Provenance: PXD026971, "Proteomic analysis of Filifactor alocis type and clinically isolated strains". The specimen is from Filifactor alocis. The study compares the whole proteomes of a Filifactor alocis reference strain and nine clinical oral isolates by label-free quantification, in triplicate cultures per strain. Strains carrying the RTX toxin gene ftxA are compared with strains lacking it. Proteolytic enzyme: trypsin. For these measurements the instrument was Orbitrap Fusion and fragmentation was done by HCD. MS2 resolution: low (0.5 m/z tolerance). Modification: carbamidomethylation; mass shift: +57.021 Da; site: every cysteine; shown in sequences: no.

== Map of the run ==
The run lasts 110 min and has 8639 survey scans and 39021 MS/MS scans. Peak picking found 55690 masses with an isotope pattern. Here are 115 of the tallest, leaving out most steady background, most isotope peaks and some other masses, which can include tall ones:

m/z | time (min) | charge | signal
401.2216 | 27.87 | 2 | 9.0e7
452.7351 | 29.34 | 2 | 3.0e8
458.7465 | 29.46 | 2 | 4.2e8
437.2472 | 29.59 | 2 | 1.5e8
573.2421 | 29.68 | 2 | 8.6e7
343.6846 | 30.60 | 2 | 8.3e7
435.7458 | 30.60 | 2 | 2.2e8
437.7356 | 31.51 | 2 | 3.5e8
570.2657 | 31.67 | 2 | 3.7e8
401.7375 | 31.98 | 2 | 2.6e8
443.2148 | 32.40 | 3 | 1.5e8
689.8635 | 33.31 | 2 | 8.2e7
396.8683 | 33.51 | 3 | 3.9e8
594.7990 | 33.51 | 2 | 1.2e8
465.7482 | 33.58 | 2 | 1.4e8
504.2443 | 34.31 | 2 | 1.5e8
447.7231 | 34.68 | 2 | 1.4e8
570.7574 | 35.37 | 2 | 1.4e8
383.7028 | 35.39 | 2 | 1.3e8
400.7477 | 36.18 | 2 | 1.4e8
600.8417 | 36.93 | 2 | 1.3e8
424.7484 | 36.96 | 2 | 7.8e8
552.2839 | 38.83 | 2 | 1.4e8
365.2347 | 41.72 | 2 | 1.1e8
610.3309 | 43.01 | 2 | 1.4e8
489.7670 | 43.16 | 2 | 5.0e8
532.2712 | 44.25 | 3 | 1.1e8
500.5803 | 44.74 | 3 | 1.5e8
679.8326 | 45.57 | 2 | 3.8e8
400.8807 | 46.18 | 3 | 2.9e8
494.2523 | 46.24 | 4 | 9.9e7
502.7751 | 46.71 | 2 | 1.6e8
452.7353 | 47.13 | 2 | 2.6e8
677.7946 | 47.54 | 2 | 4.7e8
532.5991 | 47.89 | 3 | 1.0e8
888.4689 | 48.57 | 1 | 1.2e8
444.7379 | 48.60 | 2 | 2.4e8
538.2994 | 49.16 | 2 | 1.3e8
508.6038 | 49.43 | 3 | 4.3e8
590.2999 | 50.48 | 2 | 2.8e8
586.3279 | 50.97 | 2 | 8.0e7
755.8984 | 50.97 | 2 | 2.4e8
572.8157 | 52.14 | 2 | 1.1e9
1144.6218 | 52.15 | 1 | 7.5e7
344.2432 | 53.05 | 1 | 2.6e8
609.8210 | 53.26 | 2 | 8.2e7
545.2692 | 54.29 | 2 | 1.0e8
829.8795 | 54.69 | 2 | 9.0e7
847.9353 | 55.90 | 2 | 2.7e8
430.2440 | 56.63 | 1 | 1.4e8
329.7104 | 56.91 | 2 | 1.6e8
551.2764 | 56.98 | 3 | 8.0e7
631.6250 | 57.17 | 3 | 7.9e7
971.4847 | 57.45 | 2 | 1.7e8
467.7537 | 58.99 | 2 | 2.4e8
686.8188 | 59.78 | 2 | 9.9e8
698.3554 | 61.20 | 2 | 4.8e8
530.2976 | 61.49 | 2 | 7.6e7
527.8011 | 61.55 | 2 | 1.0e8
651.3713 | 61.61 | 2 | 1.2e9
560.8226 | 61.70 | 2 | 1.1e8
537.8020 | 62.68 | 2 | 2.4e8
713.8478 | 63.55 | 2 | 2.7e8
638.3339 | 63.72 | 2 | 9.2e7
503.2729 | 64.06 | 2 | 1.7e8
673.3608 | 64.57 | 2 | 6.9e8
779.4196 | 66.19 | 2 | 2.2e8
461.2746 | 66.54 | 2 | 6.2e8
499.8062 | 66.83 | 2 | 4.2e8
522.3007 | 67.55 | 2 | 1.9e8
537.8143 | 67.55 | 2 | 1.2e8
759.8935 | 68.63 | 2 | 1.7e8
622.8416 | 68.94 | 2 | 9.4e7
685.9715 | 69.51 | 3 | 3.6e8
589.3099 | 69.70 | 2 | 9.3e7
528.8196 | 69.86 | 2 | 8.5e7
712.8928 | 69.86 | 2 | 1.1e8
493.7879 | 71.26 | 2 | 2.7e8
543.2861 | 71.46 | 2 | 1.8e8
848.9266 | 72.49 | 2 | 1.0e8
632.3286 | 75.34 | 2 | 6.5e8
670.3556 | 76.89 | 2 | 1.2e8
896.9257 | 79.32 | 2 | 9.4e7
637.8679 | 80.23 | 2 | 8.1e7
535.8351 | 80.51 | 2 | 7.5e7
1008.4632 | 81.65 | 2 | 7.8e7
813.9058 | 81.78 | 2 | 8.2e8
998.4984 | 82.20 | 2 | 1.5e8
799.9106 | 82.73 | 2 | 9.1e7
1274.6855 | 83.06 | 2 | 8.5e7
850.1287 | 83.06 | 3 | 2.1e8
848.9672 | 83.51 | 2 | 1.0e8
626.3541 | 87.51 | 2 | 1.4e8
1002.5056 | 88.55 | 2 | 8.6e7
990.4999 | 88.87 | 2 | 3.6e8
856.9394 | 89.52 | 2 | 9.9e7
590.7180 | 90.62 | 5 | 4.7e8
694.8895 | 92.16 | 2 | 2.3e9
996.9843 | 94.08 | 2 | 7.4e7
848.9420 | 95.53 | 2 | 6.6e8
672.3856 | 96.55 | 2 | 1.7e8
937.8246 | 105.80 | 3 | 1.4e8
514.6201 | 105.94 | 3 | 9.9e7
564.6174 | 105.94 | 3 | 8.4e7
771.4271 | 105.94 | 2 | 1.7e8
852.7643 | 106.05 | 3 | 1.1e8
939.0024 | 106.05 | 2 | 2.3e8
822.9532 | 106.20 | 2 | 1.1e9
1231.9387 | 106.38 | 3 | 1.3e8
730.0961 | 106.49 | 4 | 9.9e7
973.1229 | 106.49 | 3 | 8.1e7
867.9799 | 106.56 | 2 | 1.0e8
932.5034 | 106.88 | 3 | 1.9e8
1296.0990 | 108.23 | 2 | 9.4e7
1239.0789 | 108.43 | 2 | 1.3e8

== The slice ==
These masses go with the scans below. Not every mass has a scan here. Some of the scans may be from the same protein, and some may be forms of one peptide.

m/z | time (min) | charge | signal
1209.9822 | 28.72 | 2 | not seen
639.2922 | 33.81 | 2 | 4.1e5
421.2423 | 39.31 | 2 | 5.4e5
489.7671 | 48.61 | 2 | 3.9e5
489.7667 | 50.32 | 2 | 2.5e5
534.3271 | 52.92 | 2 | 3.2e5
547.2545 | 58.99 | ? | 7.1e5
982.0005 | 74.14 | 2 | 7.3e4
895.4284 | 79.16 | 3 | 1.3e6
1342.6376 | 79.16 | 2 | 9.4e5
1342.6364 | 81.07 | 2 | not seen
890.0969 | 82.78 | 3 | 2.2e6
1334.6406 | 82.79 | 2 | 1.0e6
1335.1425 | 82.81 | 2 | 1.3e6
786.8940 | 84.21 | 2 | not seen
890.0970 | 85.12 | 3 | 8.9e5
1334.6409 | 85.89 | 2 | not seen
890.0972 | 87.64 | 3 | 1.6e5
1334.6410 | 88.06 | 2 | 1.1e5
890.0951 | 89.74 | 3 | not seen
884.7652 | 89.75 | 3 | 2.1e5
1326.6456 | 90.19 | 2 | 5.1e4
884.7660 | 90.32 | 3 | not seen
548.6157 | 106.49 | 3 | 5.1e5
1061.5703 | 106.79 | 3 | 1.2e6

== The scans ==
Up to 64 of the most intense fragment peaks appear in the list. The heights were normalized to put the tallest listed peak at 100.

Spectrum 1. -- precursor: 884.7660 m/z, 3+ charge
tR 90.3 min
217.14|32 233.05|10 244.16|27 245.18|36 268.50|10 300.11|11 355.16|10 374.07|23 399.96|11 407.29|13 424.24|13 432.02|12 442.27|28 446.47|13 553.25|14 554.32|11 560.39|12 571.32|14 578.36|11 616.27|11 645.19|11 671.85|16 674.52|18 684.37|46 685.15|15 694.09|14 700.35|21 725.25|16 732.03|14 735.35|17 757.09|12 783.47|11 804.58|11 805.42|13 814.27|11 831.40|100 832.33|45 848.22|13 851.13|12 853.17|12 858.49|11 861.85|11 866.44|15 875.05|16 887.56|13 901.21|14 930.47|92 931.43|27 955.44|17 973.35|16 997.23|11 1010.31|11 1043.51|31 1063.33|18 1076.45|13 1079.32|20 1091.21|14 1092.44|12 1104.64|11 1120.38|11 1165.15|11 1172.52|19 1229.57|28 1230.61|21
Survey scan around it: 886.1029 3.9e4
First choice: MLEMANTEAETTTGEIVFIEPTPK
Confidence in the match: 99%
Could also be: none close
From: Uncharacterized protein (HMPREF0389_00486, D6GSC9)
Fragment annotation:
ion	m/z
a2	217.14
y2	244.16
b2	245.18
b3	374.07
y4-H2O	424.24
y4	442.27
y5-H2O	553.25
y5	571.32
y6	684.37
b15++	805.42
y7	831.40
y7 M+1	832.33
b16++	861.85
y8	930.47
b9-H2O	973.35
y9	1043.51
b10	1120.38
y10	1172.52
y11	1229.57
y11 M+1	1230.61

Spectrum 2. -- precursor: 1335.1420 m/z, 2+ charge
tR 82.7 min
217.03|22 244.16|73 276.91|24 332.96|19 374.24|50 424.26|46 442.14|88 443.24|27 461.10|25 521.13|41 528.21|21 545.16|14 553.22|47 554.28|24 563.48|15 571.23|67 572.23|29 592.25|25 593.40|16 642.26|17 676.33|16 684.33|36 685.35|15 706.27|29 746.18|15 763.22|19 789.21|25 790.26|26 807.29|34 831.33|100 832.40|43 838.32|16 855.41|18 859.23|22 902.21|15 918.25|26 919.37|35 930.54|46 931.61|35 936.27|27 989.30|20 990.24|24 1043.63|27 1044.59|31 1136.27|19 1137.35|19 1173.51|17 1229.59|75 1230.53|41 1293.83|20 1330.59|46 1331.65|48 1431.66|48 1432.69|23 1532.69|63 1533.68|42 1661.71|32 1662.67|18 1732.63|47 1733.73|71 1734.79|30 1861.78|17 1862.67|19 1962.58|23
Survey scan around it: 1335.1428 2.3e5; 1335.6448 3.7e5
First choice: MLEM(ox)ANTEAETTTGEIVFIEPTPK via the M+1 peak
Confidence in the match: 95%
Could also be: none close
From: Uncharacterized protein (HMPREF0389_00486, D6GSC9)
Fragment annotation:
ion	m/z
a2	217.03
y2	244.16
b3	374.24
y4	442.14
y4 M+1	443.24
b4	521.13
y5-H2O	553.22
y5	571.23
y5 M+1	572.23
b5	592.25
y6	684.33
y6 M+1	685.35
b6	706.27
b7-H2O	789.21
b7-NH3	790.26
b7	807.29
y7	831.33
y7 M+1	832.40
b8-H2O	918.25
b8-NH3	919.37
y8	930.54
y8 M+1	931.61
b8	936.27
b9-H2O	989.30
b9-NH3	990.24
y9	1043.63
b10	1136.27
y11	1229.59
y11 M+1	1230.53
y12	1330.59
y12 M+1	1331.65
y13	1431.66
y13 M+1	1432.69
y14	1532.69
y14 M+1	1533.68
y15	1661.71
y15 M+1	1662.67
y16	1732.63
y17	1861.78
y17 M+1	1862.67

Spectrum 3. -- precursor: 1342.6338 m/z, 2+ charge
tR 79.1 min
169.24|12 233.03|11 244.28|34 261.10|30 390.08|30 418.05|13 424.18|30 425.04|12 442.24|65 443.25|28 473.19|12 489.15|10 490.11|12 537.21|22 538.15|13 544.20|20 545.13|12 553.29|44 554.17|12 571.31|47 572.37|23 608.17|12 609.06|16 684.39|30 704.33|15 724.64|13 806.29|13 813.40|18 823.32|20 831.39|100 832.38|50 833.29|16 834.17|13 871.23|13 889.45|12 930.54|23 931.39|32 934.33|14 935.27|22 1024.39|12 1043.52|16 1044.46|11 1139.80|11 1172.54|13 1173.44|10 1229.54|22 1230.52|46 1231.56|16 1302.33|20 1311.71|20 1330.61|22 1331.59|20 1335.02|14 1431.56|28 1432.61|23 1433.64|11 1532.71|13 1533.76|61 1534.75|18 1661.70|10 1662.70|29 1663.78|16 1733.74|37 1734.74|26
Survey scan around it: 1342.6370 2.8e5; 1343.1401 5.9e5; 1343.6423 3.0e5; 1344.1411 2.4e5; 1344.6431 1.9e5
Against scan 1, the neutral mass is about 31.98 Da heavier. Shared peaks include scan 1's y4, y5, y6, y7, y8, y9, y10 and y11.
First choice: M(ox)LEM(ox)ANTEAETTTGEIVFIEPTPK
Confidence in the match: 99%
Could also be: none close
From: Uncharacterized protein (HMPREF0389_00486, D6GSC9)
Fragment annotation:
ion	m/z
a2	233.03
y2	244.28
b2	261.10
b3	390.08
y4	442.24
b4	537.21
y5-H2O	553.29
y5-H2O M+1	554.17
y5	571.31
y5 M+1	572.37
b5	608.17
y6	684.39
b6-H2O	704.33
b7-NH3	806.29
y7-H2O	813.40
b7	823.32
y7	831.39
y7 M+1	832.38
y8	930.54
y17++	931.39
b8-H2O	934.33
b8-NH3	935.27
y9	1043.52
y9 M+1	1044.46
y10	1172.54
y10 M+1	1173.44
y11	1229.54
y12	1330.61
y12 M+1	1331.59
y14	1532.71
y15	1661.70

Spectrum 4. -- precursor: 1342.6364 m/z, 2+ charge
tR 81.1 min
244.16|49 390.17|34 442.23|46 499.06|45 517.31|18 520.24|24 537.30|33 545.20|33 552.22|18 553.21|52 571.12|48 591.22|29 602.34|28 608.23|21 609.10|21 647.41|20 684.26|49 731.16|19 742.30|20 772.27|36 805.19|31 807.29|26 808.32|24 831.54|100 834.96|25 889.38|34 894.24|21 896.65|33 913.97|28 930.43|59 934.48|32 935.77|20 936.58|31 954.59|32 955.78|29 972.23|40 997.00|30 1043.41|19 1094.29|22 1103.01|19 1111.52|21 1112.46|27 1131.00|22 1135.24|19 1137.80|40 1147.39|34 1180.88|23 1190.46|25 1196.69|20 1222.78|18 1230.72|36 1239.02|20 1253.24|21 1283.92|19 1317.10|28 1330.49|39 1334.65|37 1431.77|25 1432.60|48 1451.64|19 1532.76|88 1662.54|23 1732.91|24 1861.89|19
The same precursor as scan 3, but 2 min later. Recurring here: that scan's y2, y4, y5, y6, y8, y9, y12 and y14.
First choice: M(ox)LEM(ox)ANTEAETTTGEIVFIEPTPK
Confidence in the match: 99%
Could also be: none close
From: Uncharacterized protein (HMPREF0389_00486, D6GSC9)
Fragment annotation:
ion	m/z
y2	244.16
b3	390.17
y4	442.23
b4	537.30
y5	571.12
b5	608.23
y6	684.26
b7-H2O	805.19
y7 or y15++	831.54
y8	930.43
y9	1043.41
b10-NH3	1135.24
b11	1253.24
y12	1330.49
y13	1431.77
y14	1532.76
y16	1732.91
y17	1861.89

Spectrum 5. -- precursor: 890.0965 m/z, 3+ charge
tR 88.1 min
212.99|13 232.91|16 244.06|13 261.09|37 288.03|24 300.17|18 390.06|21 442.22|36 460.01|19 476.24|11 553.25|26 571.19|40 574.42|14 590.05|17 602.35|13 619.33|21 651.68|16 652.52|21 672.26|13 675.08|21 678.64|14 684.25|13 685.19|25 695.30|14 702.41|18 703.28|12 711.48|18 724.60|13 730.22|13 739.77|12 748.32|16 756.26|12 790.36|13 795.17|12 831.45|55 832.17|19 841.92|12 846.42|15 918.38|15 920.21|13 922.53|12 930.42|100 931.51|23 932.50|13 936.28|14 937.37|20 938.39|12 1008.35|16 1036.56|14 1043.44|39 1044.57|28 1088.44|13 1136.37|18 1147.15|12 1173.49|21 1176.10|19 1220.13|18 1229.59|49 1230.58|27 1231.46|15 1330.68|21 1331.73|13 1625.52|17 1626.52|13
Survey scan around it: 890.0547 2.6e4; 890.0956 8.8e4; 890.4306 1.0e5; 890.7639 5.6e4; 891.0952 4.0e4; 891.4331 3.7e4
Against scan 3, the neutral mass is about 15.99 Da lighter. Recurring here: scan 3's y2, y4, y5, y6, y8, y9, y11 and y12.
First choice: M(ox)LEMANTEAETTTGEIVFIEPTPK
Confidence in the match: 98%
Could also be: none close
From: Uncharacterized protein (HMPREF0389_00486, D6GSC9)
Fragment annotation:
ion	m/z
y2	244.06
b2	261.09
b3	390.06
y4	442.22
y5-H2O	553.25
y5	571.19
b11++	619.33
y6	684.25
b14-H2O++	739.77
y7 or y15++	831.45
b8-H2O	918.38
y17-H2O++	922.53
y8	930.42
b8	936.28
y9	1043.44
y9 M+1	1044.57
b10	1136.37
y11	1229.59
y11 M+1	1230.58
y12	1330.68
y12 M+1	1331.73
b15	1625.52
b15 M+1	1626.52

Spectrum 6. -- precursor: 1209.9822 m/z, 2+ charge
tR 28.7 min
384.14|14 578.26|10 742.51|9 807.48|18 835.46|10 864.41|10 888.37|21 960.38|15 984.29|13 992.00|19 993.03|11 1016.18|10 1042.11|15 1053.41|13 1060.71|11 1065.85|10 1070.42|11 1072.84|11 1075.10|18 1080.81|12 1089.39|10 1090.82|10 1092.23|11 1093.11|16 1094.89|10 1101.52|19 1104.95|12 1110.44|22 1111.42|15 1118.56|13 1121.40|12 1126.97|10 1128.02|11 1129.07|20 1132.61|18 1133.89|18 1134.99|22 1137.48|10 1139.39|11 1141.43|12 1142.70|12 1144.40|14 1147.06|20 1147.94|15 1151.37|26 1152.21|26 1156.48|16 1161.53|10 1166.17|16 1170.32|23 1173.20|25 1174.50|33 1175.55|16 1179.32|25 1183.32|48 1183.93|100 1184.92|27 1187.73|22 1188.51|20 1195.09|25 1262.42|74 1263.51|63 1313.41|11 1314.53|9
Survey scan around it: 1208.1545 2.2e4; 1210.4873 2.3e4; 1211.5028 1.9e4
First choice: no reliable match

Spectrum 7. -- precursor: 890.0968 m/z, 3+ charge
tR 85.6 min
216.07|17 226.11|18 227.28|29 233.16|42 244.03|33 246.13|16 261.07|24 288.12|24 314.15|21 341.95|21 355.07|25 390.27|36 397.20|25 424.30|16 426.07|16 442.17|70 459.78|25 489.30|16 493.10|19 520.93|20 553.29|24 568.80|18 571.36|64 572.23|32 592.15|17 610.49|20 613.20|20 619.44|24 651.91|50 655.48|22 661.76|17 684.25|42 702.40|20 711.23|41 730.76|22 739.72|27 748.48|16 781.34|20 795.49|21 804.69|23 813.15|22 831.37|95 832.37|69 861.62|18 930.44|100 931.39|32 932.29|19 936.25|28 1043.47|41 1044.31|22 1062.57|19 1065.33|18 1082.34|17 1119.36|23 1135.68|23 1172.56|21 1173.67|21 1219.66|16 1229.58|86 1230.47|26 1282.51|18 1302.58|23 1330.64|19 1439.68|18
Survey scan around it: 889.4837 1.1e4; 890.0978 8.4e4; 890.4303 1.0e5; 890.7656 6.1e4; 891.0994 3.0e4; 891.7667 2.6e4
The same precursor as scan 5, but 3 min earlier. The peaks in common include that scan's y2, y4, y5, y6, y8, y9, y11 and y12.
First choice: M(ox)LEMANTEAETTTGEIVFIEPTPK
Confidence in the match: 98%
Could also be: none close
From: Uncharacterized protein (HMPREF0389_00486, D6GSC9)
Fragment annotation:
ion	m/z
y2-H2O	226.11
a2	233.16
y2	244.03
b2	261.07
b3	390.27
y4	442.17
a4	493.10
y5-H2O	553.29
b10++	568.80
y5	571.36
b5	592.15
y6	684.25
b13-H2O++	711.23
b14-H2O++	739.72
b15++	813.15
y7	831.37
y8	930.44
b8	936.25
y9	1043.47
y9 M+1	1044.31
b10-NH3	1119.36
y10	1172.56
y11	1229.58
y11 M+1	1230.47
y12	1330.64

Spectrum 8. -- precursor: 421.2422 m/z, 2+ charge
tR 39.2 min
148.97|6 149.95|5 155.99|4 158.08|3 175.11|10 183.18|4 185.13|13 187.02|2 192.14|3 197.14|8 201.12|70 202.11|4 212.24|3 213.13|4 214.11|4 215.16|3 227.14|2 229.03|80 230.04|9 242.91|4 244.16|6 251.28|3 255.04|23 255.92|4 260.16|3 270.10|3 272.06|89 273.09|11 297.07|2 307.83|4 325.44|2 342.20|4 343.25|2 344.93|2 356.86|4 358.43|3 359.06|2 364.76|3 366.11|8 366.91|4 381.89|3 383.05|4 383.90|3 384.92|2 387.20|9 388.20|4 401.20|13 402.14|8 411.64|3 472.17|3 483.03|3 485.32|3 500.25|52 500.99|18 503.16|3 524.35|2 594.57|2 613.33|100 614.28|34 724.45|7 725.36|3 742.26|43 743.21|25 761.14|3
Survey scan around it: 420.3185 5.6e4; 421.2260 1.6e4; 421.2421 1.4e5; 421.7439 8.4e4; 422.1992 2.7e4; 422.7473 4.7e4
First choice: VEIVEPR
Confidence in the match: 99%
Could also be: none close
From: Type III pantothenate kinase (coaX, D6GRD9)
Fragment annotation:
ion	m/z
y1-NH3	158.08
y1	175.11
a2	201.12
b2	229.03
y2-NH3	255.04
y2	272.06
b3	342.20
y3	401.20
y4	500.25
y5	613.33
y5 M+1	614.28
y6-H2O	724.45
y6	742.26
y6 M+1	743.21

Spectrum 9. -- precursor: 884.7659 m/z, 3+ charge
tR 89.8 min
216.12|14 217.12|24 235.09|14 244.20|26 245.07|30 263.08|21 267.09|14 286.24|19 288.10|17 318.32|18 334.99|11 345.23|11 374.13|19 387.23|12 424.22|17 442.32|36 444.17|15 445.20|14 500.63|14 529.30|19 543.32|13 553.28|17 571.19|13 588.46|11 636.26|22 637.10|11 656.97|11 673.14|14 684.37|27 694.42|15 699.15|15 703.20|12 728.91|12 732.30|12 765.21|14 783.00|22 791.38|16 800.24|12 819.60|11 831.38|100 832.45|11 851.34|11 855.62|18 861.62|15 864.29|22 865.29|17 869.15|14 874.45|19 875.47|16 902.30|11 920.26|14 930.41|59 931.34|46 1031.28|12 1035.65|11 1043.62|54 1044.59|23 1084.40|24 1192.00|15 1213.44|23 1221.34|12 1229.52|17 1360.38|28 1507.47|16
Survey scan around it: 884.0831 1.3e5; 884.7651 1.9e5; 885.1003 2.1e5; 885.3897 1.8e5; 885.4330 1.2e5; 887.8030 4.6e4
Same precursor as scan 1. Recurring here: scan 1's b3, y2, y4, y5, y6, y8, y9 and y11.
First choice: MLEMANTEAETTTGEIVFIEPTPK
Confidence in the match: 99%
Could also be: none close
From: Uncharacterized protein (HMPREF0389_00486, D6GSC9)
Fragment annotation:
ion	m/z
a2	217.12
y2	244.20
b2	245.07
y5++	286.24
y3	345.23
b3	374.13
y4-H2O	424.22
y4	442.32
y5-H2O	553.28
y5	571.19
y6	684.37
b7	791.38
y7 or y15++	831.38
b8-H2O or b17-H2O++	902.30
b8	920.26
y8	930.41
y9	1043.62
y9 M+1	1044.59
b11	1221.34
y11	1229.52

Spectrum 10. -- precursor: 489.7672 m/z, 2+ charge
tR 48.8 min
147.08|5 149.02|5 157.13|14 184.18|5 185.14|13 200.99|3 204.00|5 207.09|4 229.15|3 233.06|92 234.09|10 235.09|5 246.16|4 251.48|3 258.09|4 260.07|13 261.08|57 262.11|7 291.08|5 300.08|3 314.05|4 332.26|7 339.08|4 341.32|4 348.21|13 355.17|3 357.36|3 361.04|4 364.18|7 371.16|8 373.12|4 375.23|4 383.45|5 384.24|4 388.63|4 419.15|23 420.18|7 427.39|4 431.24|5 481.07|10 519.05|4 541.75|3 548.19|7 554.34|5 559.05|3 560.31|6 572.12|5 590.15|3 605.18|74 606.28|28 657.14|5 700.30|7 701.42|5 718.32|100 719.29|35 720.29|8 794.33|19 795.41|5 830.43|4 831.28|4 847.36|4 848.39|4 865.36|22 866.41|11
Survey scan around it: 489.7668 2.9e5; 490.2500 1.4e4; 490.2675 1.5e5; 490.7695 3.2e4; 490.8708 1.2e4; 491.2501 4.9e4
First choice: LFLGEAGSGK
Confidence in the match: 99%
Could also be: none close
From: Uncharacterized protein (HMPREF0389_00486, D6GSC9)
Fragment annotation:
ion	m/z
y1	147.08
y2	204.00
a2	233.06
b2	261.08
y3	291.08
y4	348.21
y5	419.15
y5 M+1	420.18
b4	431.24
y6	548.19
b5	560.31
y7	605.18
y7 M+1	606.28
y8-H2O	700.30
y8	718.32
y8 M+1	719.29
y9-H2O	847.36
y9-NH3	848.39
y9	865.36
y9 M+1	866.41

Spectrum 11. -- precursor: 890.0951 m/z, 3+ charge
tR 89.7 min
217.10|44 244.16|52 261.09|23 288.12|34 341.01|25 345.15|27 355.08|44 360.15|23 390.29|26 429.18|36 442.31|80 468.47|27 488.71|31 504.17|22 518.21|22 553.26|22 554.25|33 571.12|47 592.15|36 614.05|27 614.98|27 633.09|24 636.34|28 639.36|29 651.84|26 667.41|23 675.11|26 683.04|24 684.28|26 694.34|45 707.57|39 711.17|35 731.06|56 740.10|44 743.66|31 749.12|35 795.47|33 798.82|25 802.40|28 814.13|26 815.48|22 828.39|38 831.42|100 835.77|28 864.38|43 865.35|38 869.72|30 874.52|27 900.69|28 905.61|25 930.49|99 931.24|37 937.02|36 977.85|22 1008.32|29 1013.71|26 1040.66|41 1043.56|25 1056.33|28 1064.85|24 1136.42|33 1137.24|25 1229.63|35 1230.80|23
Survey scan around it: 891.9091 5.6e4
The same precursor as scan 5, but 2 min later. The peaks in common include that scan's b10, y2, y4, y5, y6, y8, y9 and y11.
First choice: M(ox)LEMANTEAETTTGEIVFIEPTPK
Confidence in the match: 90%
Could also be: MLEM(ox)ANTEAETTTGEIVFIEPTPK (5%)
From: Uncharacterized protein (HMPREF0389_00486, D6GSC9)
Fragment annotation, taking the likeliest candidate:
ion	m/z
y2	244.16
b2	261.09
y3	345.15
y4	442.31
b9++ or b4-NH3	504.17
y5-H2O	553.26
y5	571.12
b5	592.15
y6-NH3	667.41
y6	684.28
b14++	749.12
y7	831.42
b16++	869.72
y8	930.49
y17++	931.24
b19-H2O++	1040.66
y9	1043.56
b10	1136.42
b10 M+1	1137.24
y11	1229.63
y11 M+1	1230.80

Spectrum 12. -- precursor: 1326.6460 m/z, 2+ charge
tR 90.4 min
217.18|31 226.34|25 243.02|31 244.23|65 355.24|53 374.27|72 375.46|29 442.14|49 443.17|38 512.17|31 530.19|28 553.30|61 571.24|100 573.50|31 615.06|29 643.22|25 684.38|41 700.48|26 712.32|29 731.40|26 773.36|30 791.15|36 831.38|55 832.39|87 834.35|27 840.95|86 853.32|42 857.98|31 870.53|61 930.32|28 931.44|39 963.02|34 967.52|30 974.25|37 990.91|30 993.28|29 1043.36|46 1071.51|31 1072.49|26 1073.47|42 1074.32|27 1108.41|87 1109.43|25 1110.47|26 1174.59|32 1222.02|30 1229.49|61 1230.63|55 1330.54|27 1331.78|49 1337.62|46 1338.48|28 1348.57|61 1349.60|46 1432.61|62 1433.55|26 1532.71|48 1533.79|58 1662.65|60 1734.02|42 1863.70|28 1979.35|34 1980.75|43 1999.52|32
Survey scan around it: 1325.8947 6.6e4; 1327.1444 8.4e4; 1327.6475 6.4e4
Same neutral mass as scan 1, in a different charge state and at about the same time. The peaks in common include that scan's y2, y4, y5, y6, y7, y8, y9 and y11.
First choice: MLEMANTEAETTTGEIVFIEPTPK
Confidence in the match: 99%
Could also be: none close
From: Uncharacterized protein (HMPREF0389_00486, D6GSC9)
Fragment annotation:
ion	m/z
a2	217.18
y2	244.23
b3	374.27
y4	442.14
y5	571.24
y6	684.38
b7-H2O	773.36
b7	791.15
y7	831.38
y8	930.32
y17++	931.44
b9-NH3	974.25
y9	1043.36
y11	1229.49
y11 M+1	1230.63
y12	1330.54
y14	1532.71

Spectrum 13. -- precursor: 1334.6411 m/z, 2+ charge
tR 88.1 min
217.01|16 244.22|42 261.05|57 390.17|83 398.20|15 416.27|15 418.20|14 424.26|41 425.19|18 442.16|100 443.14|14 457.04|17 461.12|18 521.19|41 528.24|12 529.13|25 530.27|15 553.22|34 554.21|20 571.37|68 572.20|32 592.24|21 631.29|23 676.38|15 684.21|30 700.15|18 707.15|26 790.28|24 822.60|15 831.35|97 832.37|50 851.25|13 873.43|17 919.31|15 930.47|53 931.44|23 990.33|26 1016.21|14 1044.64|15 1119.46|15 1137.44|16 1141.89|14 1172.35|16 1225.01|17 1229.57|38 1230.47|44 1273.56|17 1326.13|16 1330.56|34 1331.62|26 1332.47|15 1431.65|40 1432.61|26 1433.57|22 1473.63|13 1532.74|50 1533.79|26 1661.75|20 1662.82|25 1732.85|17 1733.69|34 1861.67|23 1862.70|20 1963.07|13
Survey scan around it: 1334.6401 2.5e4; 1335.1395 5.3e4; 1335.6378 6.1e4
Same neutral mass as scan 5, at another charge and at about the same time. Shared peaks include that scan's b3, y2, y4, y5, y6, y8, y11 and y12.
First choice: M(ox)LEMANTEAETTTGEIVFIEPTPK
Confidence in the match: 98%
Could also be: none close
From: Uncharacterized protein (HMPREF0389_00486, D6GSC9)
Fragment annotation:
ion	m/z
y2	244.22
b2	261.05
b3	390.17
y4	442.16
y4 M+1	443.14
b4	521.19
y5-H2O	553.22
y5	571.37
y5 M+1	572.20
b5	592.24
y6	684.21
b7-NH3	790.28
y15-H2O++	822.60
y7	831.35
y7 M+1	832.37
b8-NH3	919.31
y8	930.47
b9-NH3	990.33
b10-NH3	1119.46
y11	1229.57
y12	1330.56
y12 M+1	1331.62
y13	1431.65
y13 M+1	1432.61
y14	1532.74
y14 M+1	1533.79
y15	1661.75
y15 M+1	1662.82
y16	1732.85
y18	1963.07

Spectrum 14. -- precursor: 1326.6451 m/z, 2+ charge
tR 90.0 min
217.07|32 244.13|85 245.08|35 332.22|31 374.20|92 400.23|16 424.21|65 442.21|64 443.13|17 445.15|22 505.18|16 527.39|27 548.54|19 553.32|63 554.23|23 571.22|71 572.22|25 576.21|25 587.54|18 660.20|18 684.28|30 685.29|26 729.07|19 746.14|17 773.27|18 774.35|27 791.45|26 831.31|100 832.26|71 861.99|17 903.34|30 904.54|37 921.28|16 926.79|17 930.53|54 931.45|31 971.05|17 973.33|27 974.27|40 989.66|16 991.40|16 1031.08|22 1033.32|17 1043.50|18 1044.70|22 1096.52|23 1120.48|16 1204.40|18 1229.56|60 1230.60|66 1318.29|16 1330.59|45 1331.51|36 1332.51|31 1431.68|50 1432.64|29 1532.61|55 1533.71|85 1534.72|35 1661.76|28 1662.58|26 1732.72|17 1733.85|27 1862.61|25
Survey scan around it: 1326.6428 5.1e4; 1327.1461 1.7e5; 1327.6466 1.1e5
The same neutral mass as scan 9, at another charge and at about the same time. Shared peaks include that scan's b7, y2, y4, y5, y6, y8, y9 and y11.
First choice: MLEMANTEAETTTGEIVFIEPTPK
Confidence in the match: 99%
Could also be: none close
From: Uncharacterized protein (HMPREF0389_00486, D6GSC9)
Fragment annotation:
ion	m/z
a2	217.07
y2	244.13
b3	374.20
y4-H2O	424.21
y4	442.21
y4 M+1	443.13
b4	505.18
y5	571.22
y5 M+1	572.22
b5	576.21
y6	684.28
b7-H2O	773.27
b7-NH3	774.35
b7	791.45
y7	831.31
b8-NH3	903.34
y8	930.53
y8 M+1	931.45
b9-H2O	973.33
b9-NH3	974.27
b9	991.40
y9	1043.50
b10	1120.48
b11-NH3	1204.40
y11	1229.56
y12	1330.59
y12 M+1	1331.51
y13	1431.68
y13 M+1	1432.64
y14	1532.61
y15	1661.76
y15 M+1	1662.58
y16	1732.72

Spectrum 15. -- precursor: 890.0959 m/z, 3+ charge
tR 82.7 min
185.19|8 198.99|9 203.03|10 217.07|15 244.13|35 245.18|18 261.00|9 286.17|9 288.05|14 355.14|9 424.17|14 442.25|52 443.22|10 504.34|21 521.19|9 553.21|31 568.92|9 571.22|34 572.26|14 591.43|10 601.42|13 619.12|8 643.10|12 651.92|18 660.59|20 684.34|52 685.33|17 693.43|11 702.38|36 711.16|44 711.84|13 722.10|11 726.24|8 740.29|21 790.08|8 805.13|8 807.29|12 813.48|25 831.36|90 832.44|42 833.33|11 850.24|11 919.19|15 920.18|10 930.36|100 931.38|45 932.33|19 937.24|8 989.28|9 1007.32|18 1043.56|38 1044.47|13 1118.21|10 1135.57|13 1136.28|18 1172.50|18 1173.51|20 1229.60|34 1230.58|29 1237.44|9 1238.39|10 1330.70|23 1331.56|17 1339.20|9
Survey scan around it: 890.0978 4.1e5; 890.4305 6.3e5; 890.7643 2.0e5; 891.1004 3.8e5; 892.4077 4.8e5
The same neutral mass as scan 13, at another charge, but 5 min earlier. A modification may sit on another residue here, which would move the fragments between the two sites. Shared peaks include that scan's y2, y4, y5, y6, y7, y8, y11 and y12.
First choice: MLEM(ox)ANTEAETTTGEIVFIEPTPK
Confidence in the match: 90%
Could also be: M(ox)LEMANTEAETTTGEIVFIEPTPK (10%)
From: Uncharacterized protein (HMPREF0389_00486, D6GSC9)
Fragment annotation, taking the likeliest candidate:
ion	m/z
a2	217.07
y2	244.13
y5++	286.17
y4-H2O	424.17
y4	442.25
y4 M+1	443.22
b4	521.19
y5-H2O	553.21
y5	571.22
y5 M+1	572.26
y6	684.34
y6 M+1	685.33
b13-H2O++	711.16
b7	807.29
b15++ or y7-H2O	813.48
y7	831.36
y7 M+1	832.44
b8-NH3 or b17++	919.19
y8	930.36
b9-H2O	989.28
b9	1007.32
y9	1043.56
y9 M+1	1044.47
b10	1136.28
y10	1172.50
y11	1229.60
y11 M+1	1230.58
b11	1237.44
y12	1330.70
y12 M+1	1331.56

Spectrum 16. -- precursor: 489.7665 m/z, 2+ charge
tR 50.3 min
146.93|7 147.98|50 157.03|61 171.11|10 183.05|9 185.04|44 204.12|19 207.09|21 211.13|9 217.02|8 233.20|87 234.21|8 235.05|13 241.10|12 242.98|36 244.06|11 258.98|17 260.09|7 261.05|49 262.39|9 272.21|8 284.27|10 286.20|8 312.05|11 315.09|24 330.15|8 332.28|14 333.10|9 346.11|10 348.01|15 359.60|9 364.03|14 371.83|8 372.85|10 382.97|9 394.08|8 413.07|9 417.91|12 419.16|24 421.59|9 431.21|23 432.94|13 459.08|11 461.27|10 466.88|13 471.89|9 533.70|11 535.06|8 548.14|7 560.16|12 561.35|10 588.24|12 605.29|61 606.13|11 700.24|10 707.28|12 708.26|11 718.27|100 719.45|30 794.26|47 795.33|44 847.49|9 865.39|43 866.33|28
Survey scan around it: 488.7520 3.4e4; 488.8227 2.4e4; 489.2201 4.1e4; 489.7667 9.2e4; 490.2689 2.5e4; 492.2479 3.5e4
The same precursor as scan 10, but 2 min later. Recurring here: scan 10's y1, y2, y4, y5, y6, y7, y8 and y9.
First choice: LFLGEAGSGK
Confidence in the match: 99%
Could also be: none close
From: Uncharacterized protein (HMPREF0389_00486, D6GSC9)
Fragment annotation:
ion	m/z
y1	146.93
y2	204.12
a2	233.20
b2	261.05
y4-H2O	330.15
a3	346.11
y4	348.01
y8++	359.60
y5	419.16
b4	431.21
y6	548.14
b5	560.16
y7-NH3	588.24
y7	605.29
y7 M+1	606.13
y8	718.27
y8 M+1	719.45
y9	865.39
y9 M+1	866.33

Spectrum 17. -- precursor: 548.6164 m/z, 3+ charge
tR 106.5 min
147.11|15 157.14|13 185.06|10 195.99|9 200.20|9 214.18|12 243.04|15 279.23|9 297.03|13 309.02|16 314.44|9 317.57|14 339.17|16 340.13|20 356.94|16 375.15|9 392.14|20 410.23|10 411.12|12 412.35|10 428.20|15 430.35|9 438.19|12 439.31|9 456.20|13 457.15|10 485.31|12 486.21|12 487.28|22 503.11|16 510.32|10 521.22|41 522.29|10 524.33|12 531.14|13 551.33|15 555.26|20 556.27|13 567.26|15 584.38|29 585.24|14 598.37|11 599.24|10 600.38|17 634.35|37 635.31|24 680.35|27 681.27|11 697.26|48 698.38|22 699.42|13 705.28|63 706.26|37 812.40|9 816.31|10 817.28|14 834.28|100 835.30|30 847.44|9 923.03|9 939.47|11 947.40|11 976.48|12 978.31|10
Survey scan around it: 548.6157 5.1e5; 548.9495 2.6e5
First choice: not identified

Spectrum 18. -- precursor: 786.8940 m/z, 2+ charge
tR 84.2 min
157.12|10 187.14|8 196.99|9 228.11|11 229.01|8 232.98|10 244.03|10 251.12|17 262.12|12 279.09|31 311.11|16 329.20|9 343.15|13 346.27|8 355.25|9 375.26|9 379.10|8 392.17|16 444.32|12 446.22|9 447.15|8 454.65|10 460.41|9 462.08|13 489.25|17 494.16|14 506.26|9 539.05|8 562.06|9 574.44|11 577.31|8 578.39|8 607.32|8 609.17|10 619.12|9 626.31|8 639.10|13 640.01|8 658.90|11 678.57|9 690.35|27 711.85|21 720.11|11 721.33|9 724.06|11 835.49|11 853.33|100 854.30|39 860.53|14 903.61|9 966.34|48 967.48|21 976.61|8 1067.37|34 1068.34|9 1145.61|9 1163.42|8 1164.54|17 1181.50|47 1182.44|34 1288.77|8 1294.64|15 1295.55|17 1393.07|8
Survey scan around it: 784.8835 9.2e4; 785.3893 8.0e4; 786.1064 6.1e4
First choice: YDINTIYLDSLDK
Confidence in the match: 99%
Could also be: none close
From: Uncharacterized protein (HMPREF0389_00486, D6GSC9)
Fragment annotation:
ion	m/z
y2-H2O	244.03
a2	251.12
y2	262.12
b2	279.09
y3	375.26
b3	392.17
y4	462.08
b4-NH3	489.25
b4	506.26
y5	577.31
b5	607.32
y6	690.35
b6	720.11
y7	853.33
y7 M+1	854.30
y8	966.34
y8 M+1	967.48
y9	1067.37
y9 M+1	1068.34
y10-NH3	1164.54
y10	1181.50
y10 M+1	1182.44
y11	1294.64

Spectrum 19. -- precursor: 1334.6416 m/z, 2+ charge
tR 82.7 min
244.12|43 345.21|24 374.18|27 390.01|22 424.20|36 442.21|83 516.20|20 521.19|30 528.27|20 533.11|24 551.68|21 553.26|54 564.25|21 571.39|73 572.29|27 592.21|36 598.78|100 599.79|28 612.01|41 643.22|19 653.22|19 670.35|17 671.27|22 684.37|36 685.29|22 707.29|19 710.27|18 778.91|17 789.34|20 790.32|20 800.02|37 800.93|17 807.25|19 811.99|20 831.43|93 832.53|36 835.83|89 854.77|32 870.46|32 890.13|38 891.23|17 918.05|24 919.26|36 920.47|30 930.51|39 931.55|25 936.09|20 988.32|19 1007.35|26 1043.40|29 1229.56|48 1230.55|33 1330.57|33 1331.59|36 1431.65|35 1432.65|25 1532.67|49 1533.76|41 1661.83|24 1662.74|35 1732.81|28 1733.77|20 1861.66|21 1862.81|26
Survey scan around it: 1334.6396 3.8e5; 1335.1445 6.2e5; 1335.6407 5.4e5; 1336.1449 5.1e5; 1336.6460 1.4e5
The same neutral mass as scan 7, in a different charge state, but 3 min earlier. A modification may sit on another residue here, which would move the fragments between the two sites. Recurring here: scan 7's y2, y4, y5, y6, y7, y8, y11 and y12.
First choice: MLEM(ox)ANTEAETTTGEIVFIEPTPK
Confidence in the match: 80%
Could also be: M(ox)LEMANTEAETTTGEIVFIEPTPK (20%)
From: Uncharacterized protein (HMPREF0389_00486, D6GSC9)
Fragment annotation, taking the likeliest candidate:
ion	m/z
y2	244.12
y3	345.21
b3	374.18
y4-H2O	424.20
y4	442.21
b4	521.19
y5-H2O	553.26
a5	564.25
y5	571.39
y5 M+1	572.29
b5	592.21
y6	684.37
b7-H2O	789.34
b7-NH3	790.32
b7	807.25
y7	831.43
y7 M+1	832.53
b8-NH3	919.26
y8	930.51
b9	1007.35
y11	1229.56
y11 M+1	1230.55
y12	1330.57
y13	1431.65
y13 M+1	1432.65
y14	1532.67
y14 M+1	1533.76
y15	1661.83
y16	1732.81
y16 M+1	1733.77

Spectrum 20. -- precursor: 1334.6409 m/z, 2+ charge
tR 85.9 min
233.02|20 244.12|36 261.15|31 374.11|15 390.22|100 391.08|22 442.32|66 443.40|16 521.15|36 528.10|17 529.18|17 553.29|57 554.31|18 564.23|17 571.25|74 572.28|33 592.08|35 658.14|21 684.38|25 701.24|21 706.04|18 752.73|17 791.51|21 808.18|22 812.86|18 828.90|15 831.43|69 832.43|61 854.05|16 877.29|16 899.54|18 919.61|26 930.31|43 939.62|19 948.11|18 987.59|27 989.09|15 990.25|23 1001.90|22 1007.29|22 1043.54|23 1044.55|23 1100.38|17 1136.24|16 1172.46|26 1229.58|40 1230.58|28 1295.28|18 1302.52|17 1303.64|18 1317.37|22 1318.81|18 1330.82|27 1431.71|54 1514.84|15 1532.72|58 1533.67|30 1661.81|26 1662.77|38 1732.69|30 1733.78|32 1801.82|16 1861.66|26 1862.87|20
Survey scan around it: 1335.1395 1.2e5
The same precursor as scan 13, but 2 min earlier. The peaks in common include scan 13's y7, y8, y11, y12, y13, y14, y15 and y16.
First choice: M(ox)LEMANTEAETTTGEIVFIEPTPK
Confidence in the match: 95%
Could also be: none close
From: Uncharacterized protein (HMPREF0389_00486, D6GSC9)
Fragment annotation:
ion	m/z
a2	233.02
y2	244.12
b2	261.15
b3	390.22
b3 M+1	391.08
y4	442.32
y4 M+1	443.40
b4	521.15
y5-H2O	553.29
y5-H2O M+1	554.31
a5	564.23
y5	571.25
y5 M+1	572.28
b5	592.08
y6	684.38
b6	706.04
y7	831.43
y8	930.31
b9-NH3	990.25
b9	1007.29
y9	1043.54
b10	1136.24
y10	1172.46
y11	1229.58
y11 M+1	1230.58
y12	1330.82
y13	1431.71
y14-H2O	1514.84
y14	1532.72
y14 M+1	1533.67
y15	1661.81
y16	1732.69
y16 M+1	1733.78
y17	1861.66

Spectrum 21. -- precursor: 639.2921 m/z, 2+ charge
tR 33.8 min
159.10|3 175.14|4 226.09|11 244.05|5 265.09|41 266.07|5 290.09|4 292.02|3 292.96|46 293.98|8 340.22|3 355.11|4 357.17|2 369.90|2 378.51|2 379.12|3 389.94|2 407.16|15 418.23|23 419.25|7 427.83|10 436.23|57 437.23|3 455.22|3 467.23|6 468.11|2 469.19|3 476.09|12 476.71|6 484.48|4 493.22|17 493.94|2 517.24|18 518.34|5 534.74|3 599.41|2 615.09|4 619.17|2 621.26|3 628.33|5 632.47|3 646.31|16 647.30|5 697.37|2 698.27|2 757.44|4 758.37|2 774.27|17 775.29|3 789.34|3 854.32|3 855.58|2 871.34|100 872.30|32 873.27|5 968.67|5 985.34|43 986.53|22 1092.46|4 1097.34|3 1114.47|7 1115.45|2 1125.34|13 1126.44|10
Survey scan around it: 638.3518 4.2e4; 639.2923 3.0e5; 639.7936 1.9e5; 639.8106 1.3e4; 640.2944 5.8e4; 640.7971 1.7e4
First choice: YENPQEVGADR
Confidence in the match: 99%
Could also be: none close
From: Type III pantothenate kinase (coaX, D6GRD9)
Fragment annotation:
ion	m/z
y1	175.14
a2	265.09
y2	290.09
b2	292.96
a3	379.12
b3	407.16
y4	418.23
y4 M+1	419.25
y8++	436.23
a4	476.09
y9++	493.22
y5	517.24
y5 M+1	518.34
y6-H2O	628.33
y6	646.31
y6 M+1	647.30
y7	774.27
y7 M+1	775.29
y8-NH3	854.32
y8	871.34
y8 M+1	872.30
y9	985.34
y9 M+1	986.53
y10	1114.47
y10 M+1	1115.45

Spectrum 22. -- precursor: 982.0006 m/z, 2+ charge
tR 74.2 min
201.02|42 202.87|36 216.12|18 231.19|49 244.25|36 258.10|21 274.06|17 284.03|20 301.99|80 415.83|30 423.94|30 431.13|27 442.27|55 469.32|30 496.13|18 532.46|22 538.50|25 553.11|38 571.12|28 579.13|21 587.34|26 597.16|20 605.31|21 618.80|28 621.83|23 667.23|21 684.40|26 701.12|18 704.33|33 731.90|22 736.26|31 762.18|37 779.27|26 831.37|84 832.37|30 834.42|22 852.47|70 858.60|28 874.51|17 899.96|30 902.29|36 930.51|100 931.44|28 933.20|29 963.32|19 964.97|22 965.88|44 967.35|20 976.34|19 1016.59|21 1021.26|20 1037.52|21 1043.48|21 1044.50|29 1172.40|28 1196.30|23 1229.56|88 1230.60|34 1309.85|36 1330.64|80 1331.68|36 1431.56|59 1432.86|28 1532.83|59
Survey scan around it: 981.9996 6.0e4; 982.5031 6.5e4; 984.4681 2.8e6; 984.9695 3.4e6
Against scan 14, this peptide measures about 689.29 Da lighter. Shared peaks include scan 14's y6, y7, y8, y9, y11, y12, y13 and y14. Shifted by that mass: that scan's b9 to 301.99 (b3 here), b10 to 431.13 (b4 here).
First choice: TEAETTTGEIVFIEPTPK
Confidence in the match: 99%
Could also be: none close
From: Uncharacterized protein (HMPREF0389_00486, D6GSC9)
Fragment annotation:
ion	m/z
a2	202.87
b2	231.19
y2	244.25
a3	274.06
b3-H2O	284.03
b3	301.99
b4	431.13
y4	442.27
y5	571.12
a6	605.31
y6-NH3	667.23
y6	684.40
y7	831.37
y7 M+1	832.37
b9-H2O	902.29
y8	930.51
y8 M+1	931.44
y9	1043.48
y10	1172.40
y11	1229.56
y11 M+1	1230.60
y12	1330.64
y12 M+1	1331.68
y13	1431.56
y14	1532.83

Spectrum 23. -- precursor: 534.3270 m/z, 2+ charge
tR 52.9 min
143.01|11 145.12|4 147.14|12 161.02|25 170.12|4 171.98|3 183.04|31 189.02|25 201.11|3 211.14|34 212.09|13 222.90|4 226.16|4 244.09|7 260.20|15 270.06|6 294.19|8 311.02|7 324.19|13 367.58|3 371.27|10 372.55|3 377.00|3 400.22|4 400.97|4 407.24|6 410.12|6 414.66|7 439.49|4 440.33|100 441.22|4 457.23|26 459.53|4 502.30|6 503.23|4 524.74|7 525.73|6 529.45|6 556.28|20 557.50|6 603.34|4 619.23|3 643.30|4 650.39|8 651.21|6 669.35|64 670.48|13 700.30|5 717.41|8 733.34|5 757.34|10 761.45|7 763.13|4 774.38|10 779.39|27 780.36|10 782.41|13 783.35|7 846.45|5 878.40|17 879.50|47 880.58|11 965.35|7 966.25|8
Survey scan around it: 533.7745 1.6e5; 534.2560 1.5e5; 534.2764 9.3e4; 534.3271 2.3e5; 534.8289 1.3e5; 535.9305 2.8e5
First choice: STPIIVGPGVK
Confidence in the match: 99%
Could also be: none close
From: Type III pantothenate kinase (coaX, D6GRD9)
Fragment annotation:
ion	m/z
y1	147.14
a2	161.02
b2	189.02
a4	371.27
y4	400.22
y9++	440.33
y5	457.23
y6	556.28
b7-H2O	650.39
y7	669.35
y7 M+1	670.48
y8	782.41
y8 M+1	783.35
y9	879.50
y9 M+1	880.58

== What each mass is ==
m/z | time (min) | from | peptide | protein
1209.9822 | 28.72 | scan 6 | no label | -
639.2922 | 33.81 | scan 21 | YENPQEVGADR | coaX
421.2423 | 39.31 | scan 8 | VEIVEPR | coaX
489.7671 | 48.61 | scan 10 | LFLGEAGSGK | Uncharacterized protein (D6GSC9)
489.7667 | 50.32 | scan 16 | LFLGEAGSGK | Uncharacterized protein (D6GSC9)
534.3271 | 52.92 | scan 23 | STPIIVGPGVK | coaX
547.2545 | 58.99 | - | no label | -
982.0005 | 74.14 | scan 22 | TEAETTTGEIVFIEPTPK | Uncharacterized protein (D6GSC9)
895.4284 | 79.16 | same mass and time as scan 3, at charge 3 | M(ox)LEM(ox)ANTEAETTTGEIVFIEPTPK | Uncharacterized protein (D6GSC9)
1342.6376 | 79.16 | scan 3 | M(ox)LEM(ox)ANTEAETTTGEIVFIEPTPK | Uncharacterized protein (D6GSC9)
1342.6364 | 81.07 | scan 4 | M(ox)LEM(ox)ANTEAETTTGEIVFIEPTPK | Uncharacterized protein (D6GSC9)
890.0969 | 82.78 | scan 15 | MLEM(ox)ANTEAETTTGEIVFIEPTPK (site uncertain) | Uncharacterized protein (D6GSC9)
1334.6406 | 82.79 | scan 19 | MLEM(ox)ANTEAETTTGEIVFIEPTPK (site uncertain) | Uncharacterized protein (D6GSC9)
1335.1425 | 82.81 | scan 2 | MLEM(ox)ANTEAETTTGEIVFIEPTPK via the M+1 peak | Uncharacterized protein (D6GSC9)
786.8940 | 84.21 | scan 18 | YDINTIYLDSLDK | Uncharacterized protein (D6GSC9)
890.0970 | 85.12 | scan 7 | M(ox)LEMANTEAETTTGEIVFIEPTPK | Uncharacterized protein (D6GSC9)
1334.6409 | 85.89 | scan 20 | M(ox)LEMANTEAETTTGEIVFIEPTPK | Uncharacterized protein (D6GSC9)
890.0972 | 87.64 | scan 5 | M(ox)LEMANTEAETTTGEIVFIEPTPK | Uncharacterized protein (D6GSC9)
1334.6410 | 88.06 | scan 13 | M(ox)LEMANTEAETTTGEIVFIEPTPK | Uncharacterized protein (D6GSC9)
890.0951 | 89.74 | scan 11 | M(ox)LEMANTEAETTTGEIVFIEPTPK (site uncertain) | Uncharacterized protein (D6GSC9)
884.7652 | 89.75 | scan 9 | MLEMANTEAETTTGEIVFIEPTPK | Uncharacterized protein (D6GSC9)
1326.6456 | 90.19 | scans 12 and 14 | MLEMANTEAETTTGEIVFIEPTPK | Uncharacterized protein (D6GSC9)
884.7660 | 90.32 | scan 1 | MLEMANTEAETTTGEIVFIEPTPK | Uncharacterized protein (D6GSC9)
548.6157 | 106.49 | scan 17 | no label | -
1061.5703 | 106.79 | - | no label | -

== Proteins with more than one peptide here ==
- Scans 1, 2, 3, 4, 5, 7, 9, 10, 11, 12, 13, 14, 15, 16, 18, 19, 20 and 22: 4 peptides of Uncharacterized protein (HMPREF0389_00486, D6GSC9). These scans cover residues 4-13, 17-40 and 77-89 of its 139 residues.
- Scans 8, 21 and 23: 3 peptides of Type III pantothenate kinase (coaX, D6GRD9). These scans cover residues 83-93, 100-110 and 171-177 of its 256 residues.